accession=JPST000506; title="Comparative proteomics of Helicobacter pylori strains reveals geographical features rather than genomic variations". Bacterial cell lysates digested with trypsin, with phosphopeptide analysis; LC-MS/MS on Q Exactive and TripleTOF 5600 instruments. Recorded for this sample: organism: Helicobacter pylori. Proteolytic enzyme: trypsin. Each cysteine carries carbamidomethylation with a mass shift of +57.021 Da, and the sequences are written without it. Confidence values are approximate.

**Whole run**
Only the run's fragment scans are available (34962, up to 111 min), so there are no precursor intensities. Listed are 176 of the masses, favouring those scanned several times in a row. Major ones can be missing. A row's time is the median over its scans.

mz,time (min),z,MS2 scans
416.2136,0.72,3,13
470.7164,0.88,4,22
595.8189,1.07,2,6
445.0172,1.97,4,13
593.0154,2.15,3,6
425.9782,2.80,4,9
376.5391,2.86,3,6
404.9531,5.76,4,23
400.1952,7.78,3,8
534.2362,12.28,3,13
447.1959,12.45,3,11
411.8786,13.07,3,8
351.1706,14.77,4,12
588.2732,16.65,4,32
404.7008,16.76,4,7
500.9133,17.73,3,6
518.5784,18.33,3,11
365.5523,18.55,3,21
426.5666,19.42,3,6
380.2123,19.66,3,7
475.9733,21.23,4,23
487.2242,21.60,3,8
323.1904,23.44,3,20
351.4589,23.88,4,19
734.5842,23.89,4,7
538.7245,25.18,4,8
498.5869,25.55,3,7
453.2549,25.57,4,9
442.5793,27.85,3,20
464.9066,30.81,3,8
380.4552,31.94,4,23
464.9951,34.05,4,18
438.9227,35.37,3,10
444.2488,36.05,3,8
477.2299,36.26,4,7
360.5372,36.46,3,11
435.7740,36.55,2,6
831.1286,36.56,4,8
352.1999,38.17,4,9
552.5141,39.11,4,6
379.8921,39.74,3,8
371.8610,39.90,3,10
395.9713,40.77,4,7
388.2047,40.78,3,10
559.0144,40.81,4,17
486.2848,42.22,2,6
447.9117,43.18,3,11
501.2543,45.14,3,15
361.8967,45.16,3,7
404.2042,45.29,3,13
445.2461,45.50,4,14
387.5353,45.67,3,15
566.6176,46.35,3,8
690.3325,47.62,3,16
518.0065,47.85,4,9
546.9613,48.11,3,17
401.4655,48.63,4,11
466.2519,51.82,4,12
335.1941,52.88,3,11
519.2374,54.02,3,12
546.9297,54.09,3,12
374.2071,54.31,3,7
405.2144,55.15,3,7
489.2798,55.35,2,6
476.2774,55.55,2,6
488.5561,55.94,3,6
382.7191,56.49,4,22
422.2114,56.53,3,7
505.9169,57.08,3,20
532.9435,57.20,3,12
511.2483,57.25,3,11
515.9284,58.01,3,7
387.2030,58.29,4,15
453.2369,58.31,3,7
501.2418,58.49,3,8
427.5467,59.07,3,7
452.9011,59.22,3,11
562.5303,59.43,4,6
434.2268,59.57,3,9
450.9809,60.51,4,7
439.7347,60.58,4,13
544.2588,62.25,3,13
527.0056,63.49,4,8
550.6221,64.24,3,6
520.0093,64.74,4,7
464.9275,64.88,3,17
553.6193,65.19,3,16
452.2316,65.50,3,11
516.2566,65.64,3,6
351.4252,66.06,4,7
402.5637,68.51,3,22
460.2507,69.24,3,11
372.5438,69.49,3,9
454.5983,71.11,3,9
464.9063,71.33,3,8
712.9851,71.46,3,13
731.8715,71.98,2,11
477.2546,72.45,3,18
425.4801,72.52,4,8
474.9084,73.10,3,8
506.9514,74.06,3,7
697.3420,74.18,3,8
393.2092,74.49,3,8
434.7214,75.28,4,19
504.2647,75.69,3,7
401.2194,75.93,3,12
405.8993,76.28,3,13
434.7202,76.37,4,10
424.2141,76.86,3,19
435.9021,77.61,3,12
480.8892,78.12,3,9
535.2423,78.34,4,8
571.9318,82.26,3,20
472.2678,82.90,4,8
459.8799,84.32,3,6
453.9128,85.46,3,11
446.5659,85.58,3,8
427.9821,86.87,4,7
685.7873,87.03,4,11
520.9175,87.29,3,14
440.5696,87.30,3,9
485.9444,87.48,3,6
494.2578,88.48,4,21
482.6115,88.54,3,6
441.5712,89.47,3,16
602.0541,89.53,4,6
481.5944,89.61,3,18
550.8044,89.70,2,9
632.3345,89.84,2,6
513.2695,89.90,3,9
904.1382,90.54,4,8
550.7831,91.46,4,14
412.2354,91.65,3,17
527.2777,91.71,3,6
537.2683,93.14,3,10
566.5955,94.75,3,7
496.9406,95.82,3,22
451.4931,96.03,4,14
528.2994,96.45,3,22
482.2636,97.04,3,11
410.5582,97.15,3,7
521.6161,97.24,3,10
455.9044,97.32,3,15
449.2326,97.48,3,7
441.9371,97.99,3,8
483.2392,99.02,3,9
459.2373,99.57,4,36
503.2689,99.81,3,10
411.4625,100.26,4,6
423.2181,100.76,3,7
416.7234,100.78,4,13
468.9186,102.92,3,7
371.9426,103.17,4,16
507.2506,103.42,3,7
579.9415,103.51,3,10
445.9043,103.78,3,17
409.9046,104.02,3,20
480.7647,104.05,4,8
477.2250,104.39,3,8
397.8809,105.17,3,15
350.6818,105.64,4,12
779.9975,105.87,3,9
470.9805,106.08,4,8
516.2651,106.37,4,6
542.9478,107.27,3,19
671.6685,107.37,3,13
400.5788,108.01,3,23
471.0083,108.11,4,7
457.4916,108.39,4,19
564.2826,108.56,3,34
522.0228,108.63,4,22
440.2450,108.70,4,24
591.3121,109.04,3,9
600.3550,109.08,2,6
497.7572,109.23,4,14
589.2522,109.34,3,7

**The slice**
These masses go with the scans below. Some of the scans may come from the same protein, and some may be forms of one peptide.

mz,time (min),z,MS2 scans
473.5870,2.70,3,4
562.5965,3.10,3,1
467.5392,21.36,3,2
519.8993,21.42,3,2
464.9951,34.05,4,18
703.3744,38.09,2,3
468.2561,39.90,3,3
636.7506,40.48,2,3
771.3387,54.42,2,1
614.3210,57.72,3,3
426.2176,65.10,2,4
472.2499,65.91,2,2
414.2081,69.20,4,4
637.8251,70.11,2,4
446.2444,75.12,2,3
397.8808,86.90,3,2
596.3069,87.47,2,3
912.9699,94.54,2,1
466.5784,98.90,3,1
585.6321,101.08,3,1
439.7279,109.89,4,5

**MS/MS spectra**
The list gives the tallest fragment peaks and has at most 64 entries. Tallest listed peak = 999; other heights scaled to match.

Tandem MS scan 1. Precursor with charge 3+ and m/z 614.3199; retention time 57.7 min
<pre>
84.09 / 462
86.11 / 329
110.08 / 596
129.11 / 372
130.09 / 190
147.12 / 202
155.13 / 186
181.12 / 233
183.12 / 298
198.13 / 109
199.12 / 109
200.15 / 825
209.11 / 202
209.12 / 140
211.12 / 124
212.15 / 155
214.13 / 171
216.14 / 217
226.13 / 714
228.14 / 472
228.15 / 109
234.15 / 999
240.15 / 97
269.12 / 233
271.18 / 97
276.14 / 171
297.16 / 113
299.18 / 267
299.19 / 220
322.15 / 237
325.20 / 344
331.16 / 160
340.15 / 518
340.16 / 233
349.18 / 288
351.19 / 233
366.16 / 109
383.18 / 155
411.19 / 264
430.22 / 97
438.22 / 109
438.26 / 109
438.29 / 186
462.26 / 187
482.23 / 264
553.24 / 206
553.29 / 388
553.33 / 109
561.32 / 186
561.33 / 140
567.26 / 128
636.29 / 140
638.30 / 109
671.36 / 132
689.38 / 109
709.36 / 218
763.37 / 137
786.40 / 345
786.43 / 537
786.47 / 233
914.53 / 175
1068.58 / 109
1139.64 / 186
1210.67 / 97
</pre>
Fragment matches:
- 349.18: y3
- 462.26: y4
- 561.32: y5
- 689.38: y6
- 786.43: y7
- 914.53: y8
- 430.22: b4
- 567.26: b5
- 638.30: b6
- 709.36: b7
- 331.16: y3-H2O
- 671.36: y6-H2O
- 1139.64: y11-CH4SO
- 1210.67: y12-CH4SO
- 763.37: b8-NH3
- 271.18: a3
Sequence: NIAMHAAAM[+15.9949]KPQVLDSK, secure
Source protein: a variant or close relative of Elongation factor Ts (tsf, P55975)

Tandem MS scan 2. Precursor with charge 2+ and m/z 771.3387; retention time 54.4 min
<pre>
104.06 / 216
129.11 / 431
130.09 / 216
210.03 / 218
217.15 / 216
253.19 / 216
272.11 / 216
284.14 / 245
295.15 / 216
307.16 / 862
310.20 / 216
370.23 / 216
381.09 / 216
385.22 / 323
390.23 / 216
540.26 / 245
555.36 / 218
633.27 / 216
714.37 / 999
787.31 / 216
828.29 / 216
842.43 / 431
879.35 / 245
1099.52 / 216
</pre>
Fragment matches:
- 828.29: y7
- 385.22: b3
- 714.37: b6
- 842.43: b8
Sequence: LRDLTDAGMM[+15.9949]DCK, favoured; alternatively LRDLTDAGM[+15.9949]MDCK, outside chance
The doubt is over which residue is modified.
Source protein: Elongation factor Ts (tsf, P55975)

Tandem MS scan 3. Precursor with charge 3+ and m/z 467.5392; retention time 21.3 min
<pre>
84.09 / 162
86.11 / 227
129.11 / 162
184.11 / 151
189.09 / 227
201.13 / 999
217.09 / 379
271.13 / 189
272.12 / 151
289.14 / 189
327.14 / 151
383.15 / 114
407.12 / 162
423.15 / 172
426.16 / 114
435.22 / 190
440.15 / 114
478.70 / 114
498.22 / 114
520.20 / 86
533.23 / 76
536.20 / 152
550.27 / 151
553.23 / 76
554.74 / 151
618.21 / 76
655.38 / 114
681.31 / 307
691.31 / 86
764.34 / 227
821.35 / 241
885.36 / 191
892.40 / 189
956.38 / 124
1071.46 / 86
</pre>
Fragment matches:
- 550.27: y4
- 681.31: y5
- 885.36: y7
- 956.38: y8
- 478.70: y8²⁺
- 533.23: y4-NH3
- 892.40: y8-CH4SO
- 498.22: b5-H2O
Sequence: DLTDAGM[+15.9949]MDCKK, favoured; alternatively DLTDAGMM[+15.9949]DCKK, outside chance
The doubt is over which residue is modified.
Source protein: Elongation factor Ts (tsf, P55975)

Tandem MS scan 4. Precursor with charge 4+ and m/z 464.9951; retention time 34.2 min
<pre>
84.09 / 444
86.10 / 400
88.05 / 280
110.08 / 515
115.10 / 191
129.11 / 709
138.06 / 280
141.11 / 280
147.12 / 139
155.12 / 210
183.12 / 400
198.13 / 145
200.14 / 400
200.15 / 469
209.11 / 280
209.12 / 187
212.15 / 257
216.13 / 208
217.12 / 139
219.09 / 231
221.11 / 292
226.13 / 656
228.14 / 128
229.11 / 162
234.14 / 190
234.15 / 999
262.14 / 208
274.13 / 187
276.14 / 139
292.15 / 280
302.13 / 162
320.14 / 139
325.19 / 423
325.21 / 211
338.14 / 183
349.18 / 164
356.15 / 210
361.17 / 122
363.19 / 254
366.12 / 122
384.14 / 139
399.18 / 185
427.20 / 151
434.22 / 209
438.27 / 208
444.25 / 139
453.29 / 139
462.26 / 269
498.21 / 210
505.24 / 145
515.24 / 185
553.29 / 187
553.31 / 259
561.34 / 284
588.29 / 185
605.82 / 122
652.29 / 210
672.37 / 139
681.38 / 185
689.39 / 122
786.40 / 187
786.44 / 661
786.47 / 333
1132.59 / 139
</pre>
Against scan 1, this peptide measures about 16.01 Da heavier. The peaks in common include scan 1's y4, y6 and y7.
Fragment matches:
- 462.26: y4
- 561.34: y5
- 689.39: y6
- 786.44: y7
- 1132.59: y10
- 216.13: y2-H2O
- 217.12: y2-NH3
- 444.25: y4-H2O
- 672.37: y6-NH3
- 200.14: a2
Sequence: NIAM[+15.9949]HAAAM[+15.9949]KPQVLDSK, probable
Source protein: a variant or close relative of Elongation factor Ts (tsf, P55975)

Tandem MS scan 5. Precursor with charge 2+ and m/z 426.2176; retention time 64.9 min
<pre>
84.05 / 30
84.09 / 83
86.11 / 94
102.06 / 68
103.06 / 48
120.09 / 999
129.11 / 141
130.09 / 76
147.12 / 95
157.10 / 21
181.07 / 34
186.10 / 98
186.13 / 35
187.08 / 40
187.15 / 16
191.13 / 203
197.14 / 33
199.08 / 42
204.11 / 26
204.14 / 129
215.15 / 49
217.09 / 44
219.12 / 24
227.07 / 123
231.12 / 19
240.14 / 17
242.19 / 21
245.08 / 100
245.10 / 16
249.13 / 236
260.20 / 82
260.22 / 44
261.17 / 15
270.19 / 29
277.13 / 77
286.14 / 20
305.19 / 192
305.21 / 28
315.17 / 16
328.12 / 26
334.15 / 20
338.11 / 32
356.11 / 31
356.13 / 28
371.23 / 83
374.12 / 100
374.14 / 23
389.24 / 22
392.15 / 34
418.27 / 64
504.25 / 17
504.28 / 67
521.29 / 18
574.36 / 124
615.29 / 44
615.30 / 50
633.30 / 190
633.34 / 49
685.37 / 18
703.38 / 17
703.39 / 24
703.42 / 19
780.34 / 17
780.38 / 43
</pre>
Fragment matches:
- 260.20: y2
- 389.24: y3
- 633.30: y5
- 780.38: y6
- 371.23: y3-H2O
- 615.30: y5-H2O
Sequence: AFEDELK, uncertain
Source protein: Elongation factor Ts (tsf, P55975), if the peptide is right

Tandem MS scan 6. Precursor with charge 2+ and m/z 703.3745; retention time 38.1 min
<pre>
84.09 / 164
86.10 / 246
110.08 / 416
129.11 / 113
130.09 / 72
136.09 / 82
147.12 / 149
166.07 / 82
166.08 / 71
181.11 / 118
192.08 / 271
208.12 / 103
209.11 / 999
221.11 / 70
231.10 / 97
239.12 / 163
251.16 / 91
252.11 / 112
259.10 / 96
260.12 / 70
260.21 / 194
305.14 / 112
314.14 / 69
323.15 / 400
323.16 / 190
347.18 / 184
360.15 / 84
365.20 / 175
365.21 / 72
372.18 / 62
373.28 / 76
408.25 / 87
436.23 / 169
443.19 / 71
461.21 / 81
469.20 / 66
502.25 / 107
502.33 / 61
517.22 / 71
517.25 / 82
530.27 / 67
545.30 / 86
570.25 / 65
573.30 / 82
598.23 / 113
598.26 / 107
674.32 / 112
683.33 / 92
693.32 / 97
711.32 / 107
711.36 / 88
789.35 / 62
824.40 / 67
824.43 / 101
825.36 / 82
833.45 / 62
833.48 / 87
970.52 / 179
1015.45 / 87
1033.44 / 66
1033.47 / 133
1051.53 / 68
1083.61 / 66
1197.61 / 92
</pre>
Fragment matches:
- 373.28: y3
- 502.33: y4
- 833.45: y7
- 970.52: y8
- 1083.61: y9
- 323.15: b3
- 436.23: b4
- 573.30: b5
- 1033.47: b9
- 517.25: b9²⁺
- 305.14: b3-H2O
- 1015.45: b9-H2O
- 181.11: a2
Sequence: AHNIHTTEELLK, probable
Source protein: Elongation factor Ts (tsf, P55975)

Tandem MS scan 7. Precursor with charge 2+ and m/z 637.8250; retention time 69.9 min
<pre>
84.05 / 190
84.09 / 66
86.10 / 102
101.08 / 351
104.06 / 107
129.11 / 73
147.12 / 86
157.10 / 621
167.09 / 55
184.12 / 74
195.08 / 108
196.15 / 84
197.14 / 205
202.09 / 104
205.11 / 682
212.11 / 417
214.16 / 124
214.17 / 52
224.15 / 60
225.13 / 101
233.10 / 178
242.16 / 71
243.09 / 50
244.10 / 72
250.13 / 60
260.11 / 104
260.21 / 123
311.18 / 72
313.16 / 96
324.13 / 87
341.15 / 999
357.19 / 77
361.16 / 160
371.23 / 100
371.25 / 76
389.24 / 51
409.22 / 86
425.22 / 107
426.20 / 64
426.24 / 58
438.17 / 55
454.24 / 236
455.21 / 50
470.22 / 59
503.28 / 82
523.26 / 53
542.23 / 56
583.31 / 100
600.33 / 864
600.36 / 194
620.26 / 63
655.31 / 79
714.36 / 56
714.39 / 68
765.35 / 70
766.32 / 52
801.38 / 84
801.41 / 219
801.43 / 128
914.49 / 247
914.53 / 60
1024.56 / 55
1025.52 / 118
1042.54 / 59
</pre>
Fragment matches:
- 389.24: y3
- 503.28: y4
- 600.33: y5
- 714.39: y6
- 801.41: y7
- 914.49: y8
- 1042.54: y9
- 361.16: b3
- 371.23: y3-H2O
- 583.31: y5-NH3
- 1024.56: y9-H2O
- 1025.52: y9-NH3
Sequence: TMQLSNPNEIK, secure
Source protein: Large ribosomal subunit protein uL29 (rpmC, A0A0B2ES87)

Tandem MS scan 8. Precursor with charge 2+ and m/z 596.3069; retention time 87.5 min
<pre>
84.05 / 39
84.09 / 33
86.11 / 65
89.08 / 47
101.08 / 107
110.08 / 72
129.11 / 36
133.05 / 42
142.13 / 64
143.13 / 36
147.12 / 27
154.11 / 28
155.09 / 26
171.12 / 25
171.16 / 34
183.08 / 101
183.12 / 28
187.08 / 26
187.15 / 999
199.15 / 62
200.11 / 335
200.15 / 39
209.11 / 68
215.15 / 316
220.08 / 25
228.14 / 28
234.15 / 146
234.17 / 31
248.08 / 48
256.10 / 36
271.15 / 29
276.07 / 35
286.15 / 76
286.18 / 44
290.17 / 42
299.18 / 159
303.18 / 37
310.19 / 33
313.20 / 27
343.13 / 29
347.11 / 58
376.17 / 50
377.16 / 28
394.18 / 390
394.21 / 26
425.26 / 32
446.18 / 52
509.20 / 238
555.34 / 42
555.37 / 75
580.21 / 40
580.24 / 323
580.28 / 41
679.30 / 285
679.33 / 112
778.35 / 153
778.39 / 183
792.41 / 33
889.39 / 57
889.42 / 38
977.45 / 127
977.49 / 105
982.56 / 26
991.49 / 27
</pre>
Fragment matches:
- 234.15: y2
- 394.18: y3
- 509.20: y4
- 580.24: y5
- 679.30: y6
- 778.39: y7
- 977.49: y9
- 286.18: b3
- 376.17: y3-H2O
- 377.16: y3-NH3
- 889.42: y8-NH3
- 347.11: internal-ADC
- 446.18: internal-VADC
Sequence: TIAQVVADCSK, secure
Source protein: Elongation factor Ts (tsf, P55975)

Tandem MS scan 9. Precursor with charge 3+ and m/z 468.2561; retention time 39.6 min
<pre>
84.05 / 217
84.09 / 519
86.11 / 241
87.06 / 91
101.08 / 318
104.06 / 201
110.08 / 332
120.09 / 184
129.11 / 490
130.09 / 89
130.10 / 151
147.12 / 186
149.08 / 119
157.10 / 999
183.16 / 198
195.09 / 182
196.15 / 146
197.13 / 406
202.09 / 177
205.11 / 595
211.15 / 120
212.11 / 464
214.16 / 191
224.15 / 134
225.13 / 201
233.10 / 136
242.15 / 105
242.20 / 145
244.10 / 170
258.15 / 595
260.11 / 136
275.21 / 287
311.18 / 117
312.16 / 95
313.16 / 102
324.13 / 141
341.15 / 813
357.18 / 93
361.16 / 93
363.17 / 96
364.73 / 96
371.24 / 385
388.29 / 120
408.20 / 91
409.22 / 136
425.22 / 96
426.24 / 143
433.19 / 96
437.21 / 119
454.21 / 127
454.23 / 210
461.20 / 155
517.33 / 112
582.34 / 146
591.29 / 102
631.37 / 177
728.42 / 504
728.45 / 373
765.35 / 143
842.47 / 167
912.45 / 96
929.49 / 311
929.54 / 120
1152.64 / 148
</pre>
Fragment matches:
- 388.29: y3
- 517.33: y4
- 631.37: y5
- 728.42: y6
- 364.73: y6²⁺
- 842.47: y7
- 929.49: y8
- 233.10: b2
- 361.16: b3
- 1152.64: y10-H2O
Sequence: TMQLSNPNEIKK, probable
Source protein: Large ribosomal subunit protein uL29 (rpmC, A0A0B2ES87)

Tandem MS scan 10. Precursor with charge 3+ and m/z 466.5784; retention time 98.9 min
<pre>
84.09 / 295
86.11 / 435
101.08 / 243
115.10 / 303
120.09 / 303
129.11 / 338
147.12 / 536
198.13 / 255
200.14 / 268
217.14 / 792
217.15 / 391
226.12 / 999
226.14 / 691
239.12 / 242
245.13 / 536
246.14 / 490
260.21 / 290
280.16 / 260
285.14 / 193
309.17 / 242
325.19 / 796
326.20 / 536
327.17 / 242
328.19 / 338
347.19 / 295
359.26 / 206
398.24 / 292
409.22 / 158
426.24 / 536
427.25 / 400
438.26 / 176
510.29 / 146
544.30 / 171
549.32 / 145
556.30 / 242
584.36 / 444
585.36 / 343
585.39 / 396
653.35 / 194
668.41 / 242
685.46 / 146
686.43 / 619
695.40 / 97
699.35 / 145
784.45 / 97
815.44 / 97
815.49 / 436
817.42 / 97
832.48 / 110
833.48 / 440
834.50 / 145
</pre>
Fragment matches: none made
Sequence: no peptide assigned

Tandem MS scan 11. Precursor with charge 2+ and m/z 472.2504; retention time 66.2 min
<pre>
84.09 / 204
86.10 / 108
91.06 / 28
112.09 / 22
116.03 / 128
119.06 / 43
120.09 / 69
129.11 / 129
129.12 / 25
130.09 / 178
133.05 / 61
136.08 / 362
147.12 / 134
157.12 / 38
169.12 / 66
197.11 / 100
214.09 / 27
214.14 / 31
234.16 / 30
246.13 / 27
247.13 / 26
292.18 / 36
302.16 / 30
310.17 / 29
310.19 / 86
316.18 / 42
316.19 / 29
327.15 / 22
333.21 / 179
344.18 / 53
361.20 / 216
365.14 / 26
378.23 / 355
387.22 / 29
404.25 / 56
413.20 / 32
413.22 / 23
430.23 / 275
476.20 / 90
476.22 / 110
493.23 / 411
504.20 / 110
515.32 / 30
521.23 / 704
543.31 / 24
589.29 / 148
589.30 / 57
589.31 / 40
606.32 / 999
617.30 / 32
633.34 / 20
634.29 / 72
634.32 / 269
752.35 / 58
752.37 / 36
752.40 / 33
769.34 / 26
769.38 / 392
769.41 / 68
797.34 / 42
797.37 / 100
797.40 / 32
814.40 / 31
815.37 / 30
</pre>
Fragment matches:
- 310.17: y2
- 361.20: b3
- 521.23: b4
- 634.32: b5
- 797.37: b6
- 504.20: b4-NH3
- 617.30: b5-NH3
- 493.23: a4
- 606.32: a5
Sequence: RGFCLYK, probable
Source protein: Ni/Fe hydrogenase (BIZ48_03020, A0A1Q9J9Y9)

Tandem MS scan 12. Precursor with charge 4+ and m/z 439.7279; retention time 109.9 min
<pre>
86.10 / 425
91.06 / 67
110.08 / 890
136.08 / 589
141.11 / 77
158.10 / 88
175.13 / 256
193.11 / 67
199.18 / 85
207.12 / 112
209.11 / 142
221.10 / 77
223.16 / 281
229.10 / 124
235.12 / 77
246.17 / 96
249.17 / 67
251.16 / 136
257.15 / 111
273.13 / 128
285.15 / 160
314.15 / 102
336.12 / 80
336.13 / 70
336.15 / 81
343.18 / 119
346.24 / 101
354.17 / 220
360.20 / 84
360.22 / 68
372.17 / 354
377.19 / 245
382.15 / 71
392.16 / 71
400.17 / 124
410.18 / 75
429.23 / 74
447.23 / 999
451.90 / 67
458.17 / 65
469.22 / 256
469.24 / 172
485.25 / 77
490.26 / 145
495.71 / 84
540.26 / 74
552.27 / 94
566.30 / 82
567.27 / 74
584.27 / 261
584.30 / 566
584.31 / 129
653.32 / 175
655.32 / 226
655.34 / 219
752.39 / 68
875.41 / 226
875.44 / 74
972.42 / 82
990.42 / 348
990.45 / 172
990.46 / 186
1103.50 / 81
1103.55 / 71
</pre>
Fragment matches:
- 360.20: y3
- 447.23: y4
- 584.30: y5
- 655.32: y6
- 875.41: y8
- 990.45: y9
- 495.71: y9²⁺
- 1103.50: y10
- 552.27: y10²⁺
- 451.90: y12³⁺
- 540.26: b5
- 429.23: y4-H2O
- 567.27: y5-NH3
- 972.42: y9-H2O
- 336.12: internal-N[+0.9840]GY
- 469.22: internal-PSFH
Sequence: APSFHIIN[+0.9840]GYAHSNAR, probable; alternatively APSFHIINGYAHSNAR at M+1, outside chance
The 1 Da shift has two readings: isotope or deamidation.
Source protein: a variant or close relative of Elongation factor Ts (tsf, P55975)

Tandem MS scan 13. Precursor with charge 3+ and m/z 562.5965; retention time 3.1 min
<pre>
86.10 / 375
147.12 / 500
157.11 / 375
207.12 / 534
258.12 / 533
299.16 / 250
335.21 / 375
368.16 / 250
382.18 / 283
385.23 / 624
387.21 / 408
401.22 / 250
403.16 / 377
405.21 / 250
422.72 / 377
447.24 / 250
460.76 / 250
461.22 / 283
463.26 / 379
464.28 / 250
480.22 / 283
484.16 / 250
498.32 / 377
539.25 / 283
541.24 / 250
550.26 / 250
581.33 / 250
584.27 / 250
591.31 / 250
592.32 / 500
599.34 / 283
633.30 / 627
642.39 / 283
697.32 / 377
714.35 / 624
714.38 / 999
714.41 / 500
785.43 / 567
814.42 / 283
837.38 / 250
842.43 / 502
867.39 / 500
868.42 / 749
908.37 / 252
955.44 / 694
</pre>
Fragment matches:
- 550.26: y4
- 599.34: b5
- 714.38: b6
- 785.43: b7
- 842.43: b8
- 633.30: y5-CH4SO
- 581.33: b5-H2O
Sequence: LRDLTDAGM[+15.9949]M[+15.9949]DCKK, probable
Source protein: Elongation factor Ts (tsf, P55975)

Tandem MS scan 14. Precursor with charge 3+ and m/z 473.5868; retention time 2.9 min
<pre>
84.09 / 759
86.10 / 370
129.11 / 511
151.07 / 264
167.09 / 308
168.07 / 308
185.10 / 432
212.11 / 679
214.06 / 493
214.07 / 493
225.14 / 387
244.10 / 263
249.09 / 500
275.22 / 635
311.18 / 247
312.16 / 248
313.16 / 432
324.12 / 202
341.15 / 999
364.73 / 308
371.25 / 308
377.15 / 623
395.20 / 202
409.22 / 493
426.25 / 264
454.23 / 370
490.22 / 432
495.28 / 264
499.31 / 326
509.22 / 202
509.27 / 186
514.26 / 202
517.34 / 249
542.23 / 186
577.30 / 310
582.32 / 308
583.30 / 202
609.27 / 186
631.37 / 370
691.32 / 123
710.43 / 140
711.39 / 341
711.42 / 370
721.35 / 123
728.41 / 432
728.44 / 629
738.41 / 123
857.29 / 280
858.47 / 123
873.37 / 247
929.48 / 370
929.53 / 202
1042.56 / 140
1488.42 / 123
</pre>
Compared with scan 9, this peptide measures about 15.99 Da heavier. Recurring here: scan 9's y4 and y5. Shifted by that mass: scan 9's b2 to 249.09, b3 to 377.15.
Fragment matches:
- 517.34: y4
- 631.37: y5
- 728.44: y6
- 249.09: b2
- 377.15: b3
- 490.22: b4
- 691.32: b6
- 710.43: y6-H2O
- 577.30: y10-NH3²⁺
Sequence: TM[+15.9949]QLSNPNEIKK, secure
Source protein: Large ribosomal subunit protein uL29 (rpmC, A0A0B2ES87)

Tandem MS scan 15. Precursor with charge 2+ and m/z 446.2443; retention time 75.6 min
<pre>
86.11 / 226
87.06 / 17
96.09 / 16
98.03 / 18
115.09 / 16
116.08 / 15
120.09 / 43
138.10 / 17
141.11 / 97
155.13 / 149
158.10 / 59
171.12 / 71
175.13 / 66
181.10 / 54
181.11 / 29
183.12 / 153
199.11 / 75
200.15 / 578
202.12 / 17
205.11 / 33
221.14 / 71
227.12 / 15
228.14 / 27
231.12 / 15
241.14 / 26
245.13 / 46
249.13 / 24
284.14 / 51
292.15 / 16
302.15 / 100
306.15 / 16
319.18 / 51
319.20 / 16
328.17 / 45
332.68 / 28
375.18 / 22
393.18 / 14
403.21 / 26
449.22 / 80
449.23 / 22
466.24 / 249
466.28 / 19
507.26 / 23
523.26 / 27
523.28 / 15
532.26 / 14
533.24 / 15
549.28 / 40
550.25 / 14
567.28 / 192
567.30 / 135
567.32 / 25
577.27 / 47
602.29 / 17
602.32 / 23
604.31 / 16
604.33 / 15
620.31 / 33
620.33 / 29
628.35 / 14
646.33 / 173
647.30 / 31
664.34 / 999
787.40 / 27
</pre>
Fragment matches:
- 319.18: y3
- 466.24: y4
- 567.28: y5
- 284.14: y5²⁺
- 664.34: y6
- 449.22: y4-NH3
- 549.28: y5-H2O
- 550.25: y5-NH3
- 646.33: y6-H2O
- 647.30: y6-NH3
Sequence: NIPTFGSR, secure
Source protein: Elongation factor Ts (tsf, P55975)

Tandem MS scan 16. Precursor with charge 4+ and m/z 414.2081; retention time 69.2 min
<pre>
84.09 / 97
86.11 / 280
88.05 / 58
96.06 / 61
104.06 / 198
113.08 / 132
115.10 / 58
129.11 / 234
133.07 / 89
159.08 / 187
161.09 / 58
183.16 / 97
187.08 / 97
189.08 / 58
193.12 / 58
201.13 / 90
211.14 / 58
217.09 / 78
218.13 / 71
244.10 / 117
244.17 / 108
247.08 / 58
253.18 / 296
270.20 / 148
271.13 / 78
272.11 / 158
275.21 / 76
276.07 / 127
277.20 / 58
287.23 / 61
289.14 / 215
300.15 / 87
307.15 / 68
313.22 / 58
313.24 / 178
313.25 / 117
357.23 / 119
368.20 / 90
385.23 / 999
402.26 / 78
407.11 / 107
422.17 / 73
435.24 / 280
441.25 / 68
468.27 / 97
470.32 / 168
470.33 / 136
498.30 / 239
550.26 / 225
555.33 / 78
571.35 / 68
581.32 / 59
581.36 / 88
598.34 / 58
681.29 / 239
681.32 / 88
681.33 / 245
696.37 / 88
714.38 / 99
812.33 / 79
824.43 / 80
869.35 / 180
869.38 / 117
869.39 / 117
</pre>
Fragment matches:
- 275.21: y2
- 435.24: y3
- 550.26: y4
- 812.33: y6
- 869.38: y7
- 498.30: b4
- 714.38: b6
- 368.20: b3-NH3
- 696.37: b6-H2O
- 824.43: b8-H2O
- 681.29: b12-H2O²⁺
- 357.23: a3
Sequence: LRDLTDAGMMDCKK, secure
Source protein: Elongation factor Ts (tsf, P55975)

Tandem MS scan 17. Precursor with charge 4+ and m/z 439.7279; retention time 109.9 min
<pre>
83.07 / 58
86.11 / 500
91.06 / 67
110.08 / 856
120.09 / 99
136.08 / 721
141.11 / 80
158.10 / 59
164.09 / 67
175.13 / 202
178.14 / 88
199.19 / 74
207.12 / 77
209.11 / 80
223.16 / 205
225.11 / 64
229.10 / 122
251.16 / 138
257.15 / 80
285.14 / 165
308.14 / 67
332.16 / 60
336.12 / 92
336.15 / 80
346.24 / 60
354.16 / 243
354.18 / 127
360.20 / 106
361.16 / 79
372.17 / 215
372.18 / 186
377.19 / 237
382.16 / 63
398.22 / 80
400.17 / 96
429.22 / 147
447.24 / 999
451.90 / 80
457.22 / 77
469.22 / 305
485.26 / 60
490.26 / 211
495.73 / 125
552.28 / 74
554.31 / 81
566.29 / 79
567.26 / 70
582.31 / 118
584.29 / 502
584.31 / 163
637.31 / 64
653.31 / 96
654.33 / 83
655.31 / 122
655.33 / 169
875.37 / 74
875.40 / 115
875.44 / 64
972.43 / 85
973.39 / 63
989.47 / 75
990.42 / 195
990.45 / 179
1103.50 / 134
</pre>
The same precursor as scan 12 and at about the same time. The peaks in common include that scan's y3, y4, y5, y8, y9, y10, y10²⁺ and y12³⁺.
Fragment matches:
- 360.20: y3
- 447.24: y4
- 584.29: y5
- 655.33: y6
- 875.40: y8
- 990.45: y9
- 495.73: y9²⁺
- 1103.50: y10
- 552.28: y10²⁺
- 451.90: y12³⁺
- 655.31: b12²⁺
- 429.22: y4-H2O
- 566.29: y5-H2O
- 567.26: y5-NH3
- 637.31: y6-H2O
- 972.43: y9-H2O
- 973.39: y9-NH3
- 332.16: internal-PSF
- 336.12: internal-N[+0.9840]GY
- 354.16: internal-SFH-H2O
- 372.17: internal-SFH
- 398.22: internal-FHI
- 469.22: internal-PSFH
- 582.31: internal-PSFHI
Sequence: APSFHIIN[+0.9840]GYAHSNAR, probable
Source protein: a variant or close relative of Elongation factor Ts (tsf, P55975)

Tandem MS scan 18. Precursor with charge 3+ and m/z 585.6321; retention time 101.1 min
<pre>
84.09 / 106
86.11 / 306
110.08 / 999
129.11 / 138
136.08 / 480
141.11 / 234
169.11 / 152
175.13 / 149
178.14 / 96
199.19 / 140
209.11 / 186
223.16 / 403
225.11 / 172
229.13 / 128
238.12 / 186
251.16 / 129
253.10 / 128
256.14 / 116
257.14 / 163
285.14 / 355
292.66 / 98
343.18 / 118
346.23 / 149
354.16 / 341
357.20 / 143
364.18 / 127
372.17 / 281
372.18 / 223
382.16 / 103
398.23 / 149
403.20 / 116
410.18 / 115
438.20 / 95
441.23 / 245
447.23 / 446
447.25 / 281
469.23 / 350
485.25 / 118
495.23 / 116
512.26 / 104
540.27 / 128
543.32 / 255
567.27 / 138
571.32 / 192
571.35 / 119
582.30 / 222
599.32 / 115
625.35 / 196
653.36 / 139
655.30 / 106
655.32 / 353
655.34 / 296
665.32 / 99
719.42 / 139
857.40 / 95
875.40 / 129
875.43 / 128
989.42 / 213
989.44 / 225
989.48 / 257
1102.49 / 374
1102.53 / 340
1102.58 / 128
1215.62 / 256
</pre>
Against scan 12, the neutral mass is about 1.01 Da lighter. The peaks in common include scan 12's b5, y4, y6 and y8. Moved by the same mass: scan 12's y9 to 989.44.
Fragment matches:
- 447.23: y4
- 655.32: y6
- 875.40: y8
- 438.20: y8²⁺
- 989.44: y9
- 495.23: y9²⁺
- 1102.53: y10
- 1215.62: y11
- 403.20: b4
- 540.27: b5
- 229.13: y2-NH3
- 343.18: y3-NH3
- 567.27: y5-NH3
- 857.40: y8-H2O
- 599.32: y11-H2O²⁺
- 238.12: b3-H2O
- 512.26: a5
- 410.18: internal-AHSN
- 485.25: internal-SFHI
- 582.30: internal-PSFHI
- 129.11: imm. R
Sequence: APSFHIINGYAHSNAR, probable
Source protein: a variant or close relative of Elongation factor Ts (tsf, P55975)

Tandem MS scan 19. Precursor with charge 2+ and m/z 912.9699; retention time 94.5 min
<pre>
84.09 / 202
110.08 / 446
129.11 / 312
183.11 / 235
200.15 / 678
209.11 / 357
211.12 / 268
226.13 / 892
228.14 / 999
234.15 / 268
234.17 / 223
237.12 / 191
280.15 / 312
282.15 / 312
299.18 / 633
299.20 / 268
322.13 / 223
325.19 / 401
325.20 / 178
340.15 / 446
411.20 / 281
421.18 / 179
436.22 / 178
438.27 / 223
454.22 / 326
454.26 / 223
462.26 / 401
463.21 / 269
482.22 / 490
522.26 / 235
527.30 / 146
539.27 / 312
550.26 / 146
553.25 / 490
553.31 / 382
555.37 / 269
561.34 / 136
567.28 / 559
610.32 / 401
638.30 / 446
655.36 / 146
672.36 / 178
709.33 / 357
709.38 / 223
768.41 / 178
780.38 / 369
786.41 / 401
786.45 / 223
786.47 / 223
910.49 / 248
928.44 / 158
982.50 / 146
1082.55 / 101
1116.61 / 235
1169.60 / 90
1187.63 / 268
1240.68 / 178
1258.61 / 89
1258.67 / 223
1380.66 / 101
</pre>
Fragment matches:
- 234.15: y2
- 462.26: y4
- 786.45: y7
- 1116.61: y10
- 1187.63: y11
- 1258.67: y12
- 567.28: b5
- 638.30: b6
- 780.38: b8
- 672.36: y6-NH3
- 1240.68: y12-H2O
- 610.32: a6
Sequence: NIAMHAAAMKPQVLDSK, probable
Source protein: a variant or close relative of Elongation factor Ts (tsf, P55975)

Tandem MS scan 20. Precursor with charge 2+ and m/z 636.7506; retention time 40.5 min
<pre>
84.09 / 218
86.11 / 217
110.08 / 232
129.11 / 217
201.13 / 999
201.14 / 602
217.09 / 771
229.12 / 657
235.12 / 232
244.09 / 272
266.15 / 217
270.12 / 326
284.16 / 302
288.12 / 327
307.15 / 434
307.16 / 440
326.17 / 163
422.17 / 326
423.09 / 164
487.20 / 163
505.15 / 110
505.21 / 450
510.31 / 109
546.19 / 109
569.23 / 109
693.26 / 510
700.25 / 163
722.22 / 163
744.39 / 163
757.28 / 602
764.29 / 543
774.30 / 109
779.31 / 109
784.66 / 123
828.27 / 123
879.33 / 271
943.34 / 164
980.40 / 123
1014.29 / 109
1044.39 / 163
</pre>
Fragment matches:
- 307.15: y2
- 422.17: y3
- 700.25: y5
- 757.28: y6
- 943.34: y8
- 1044.39: y9
- 229.12: b2
- 201.13: a2
Sequence: DLTDAGMM[+15.9949]DCK, favoured; alternatively DLTDAGM[+15.9949]MDCK, outside chance
The doubt is over which residue is modified.
Source protein: Elongation factor Ts (tsf, P55975)

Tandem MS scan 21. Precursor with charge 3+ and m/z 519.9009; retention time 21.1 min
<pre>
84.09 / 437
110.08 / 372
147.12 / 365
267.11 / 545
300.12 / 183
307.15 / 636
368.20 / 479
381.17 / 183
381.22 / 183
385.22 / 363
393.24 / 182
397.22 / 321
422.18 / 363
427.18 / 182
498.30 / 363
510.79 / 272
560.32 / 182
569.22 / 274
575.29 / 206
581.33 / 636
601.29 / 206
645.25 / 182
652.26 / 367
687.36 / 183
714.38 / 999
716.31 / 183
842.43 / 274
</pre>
Relative to scan 13, the neutral mass is about 128.09 Da lighter. Recurring here: scan 13's b6 and b8. Shifted by that mass: scan 13's y4 to 422.18 (y3 here).
Fragment matches:
- 422.18: y3
- 385.22: b3
- 498.30: b4
- 714.38: b6
- 842.43: b8
- 581.33: b5-H2O
Sequence: LRDLTDAGM[+15.9949]M[+15.9949]DCK, probable
Source protein: Elongation factor Ts (tsf, P55975)

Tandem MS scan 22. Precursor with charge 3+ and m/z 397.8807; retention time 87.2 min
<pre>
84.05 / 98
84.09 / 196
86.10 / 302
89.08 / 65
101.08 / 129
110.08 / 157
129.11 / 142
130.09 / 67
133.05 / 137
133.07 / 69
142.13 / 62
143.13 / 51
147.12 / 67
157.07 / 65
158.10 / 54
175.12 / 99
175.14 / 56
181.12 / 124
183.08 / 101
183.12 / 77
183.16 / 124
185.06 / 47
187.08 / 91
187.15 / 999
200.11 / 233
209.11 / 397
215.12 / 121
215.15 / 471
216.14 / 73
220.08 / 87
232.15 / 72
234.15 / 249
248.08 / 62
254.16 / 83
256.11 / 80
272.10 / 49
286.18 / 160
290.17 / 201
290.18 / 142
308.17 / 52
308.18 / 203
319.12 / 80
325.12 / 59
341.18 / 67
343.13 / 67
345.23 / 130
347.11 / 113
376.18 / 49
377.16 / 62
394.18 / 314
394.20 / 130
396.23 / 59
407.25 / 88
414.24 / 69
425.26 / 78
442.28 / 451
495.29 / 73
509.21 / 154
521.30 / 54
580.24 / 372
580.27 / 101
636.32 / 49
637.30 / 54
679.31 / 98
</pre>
The same neutral mass as scan 8, at another charge and at about the same time. Recurring here: scan 8's y3, y4, y5 and y6.
Fragment matches:
- 394.18: y3
- 509.21: y4
- 580.24: y5
- 679.31: y6
- 414.24: b4
- 396.23: b4-H2O
- 495.29: b5-H2O
Sequence: TIAQVVADCSK, probable
Source protein: Elongation factor Ts (tsf, P55975)

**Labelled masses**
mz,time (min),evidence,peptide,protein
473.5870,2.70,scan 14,TM[+15.9949]QLSNPNEIKK,rpmC
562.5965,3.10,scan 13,LRDLTDAGM[+15.9949]M[+15.9949]DCKK,tsf
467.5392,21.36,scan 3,DLTDAGM[+15.9949]MDCKK (site uncertain),tsf
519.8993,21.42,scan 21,LRDLTDAGM[+15.9949]M[+15.9949]DCK,tsf
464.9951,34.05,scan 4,NIAM[+15.9949]HAAAM[+15.9949]KPQVLDSK,a variant or close relative of tsf
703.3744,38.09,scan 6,AHNIHTTEELLK,tsf
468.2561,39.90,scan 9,TMQLSNPNEIKK,rpmC
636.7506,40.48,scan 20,DLTDAGMM[+15.9949]DCK (site uncertain),tsf
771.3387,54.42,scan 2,LRDLTDAGMM[+15.9949]DCK (site uncertain),tsf
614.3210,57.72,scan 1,NIAMHAAAM[+15.9949]KPQVLDSK,a variant or close relative of tsf
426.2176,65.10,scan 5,AFEDELK (uncertain),"tsf, if the peptide is right"
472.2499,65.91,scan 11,RGFCLYK,Ni/Fe hydrogenase (A0A1Q9J9Y9)
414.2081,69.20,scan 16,LRDLTDAGMMDCKK,tsf
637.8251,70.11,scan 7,TMQLSNPNEIK,rpmC
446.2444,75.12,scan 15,NIPTFGSR,tsf
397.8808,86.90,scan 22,TIAQVVADCSK,tsf
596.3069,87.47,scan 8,TIAQVVADCSK,tsf
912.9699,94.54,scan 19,NIAMHAAAMKPQVLDSK,a variant or close relative of tsf
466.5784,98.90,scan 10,unknown,-
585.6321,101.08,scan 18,APSFHIINGYAHSNAR,a variant or close relative of tsf
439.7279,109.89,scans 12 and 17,APSFHIIN[+0.9840]GYAHSNAR,a variant or close relative of tsf

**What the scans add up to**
- Scans 1, 2, 3, 4, 6, 8, 12, 13, 15, 16, 17, 18, 19, 20, 21 and 22: 9 peptides of Elongation factor Ts (tsf, P55975) or of its close relatives. Scan 5 may belong here too.
- Scans 7, 9 and 14: 2 peptides of Large ribosomal subunit protein uL29 (rpmC, A0A0B2ES87). These scans cover residues 34-45 of its 66 residues.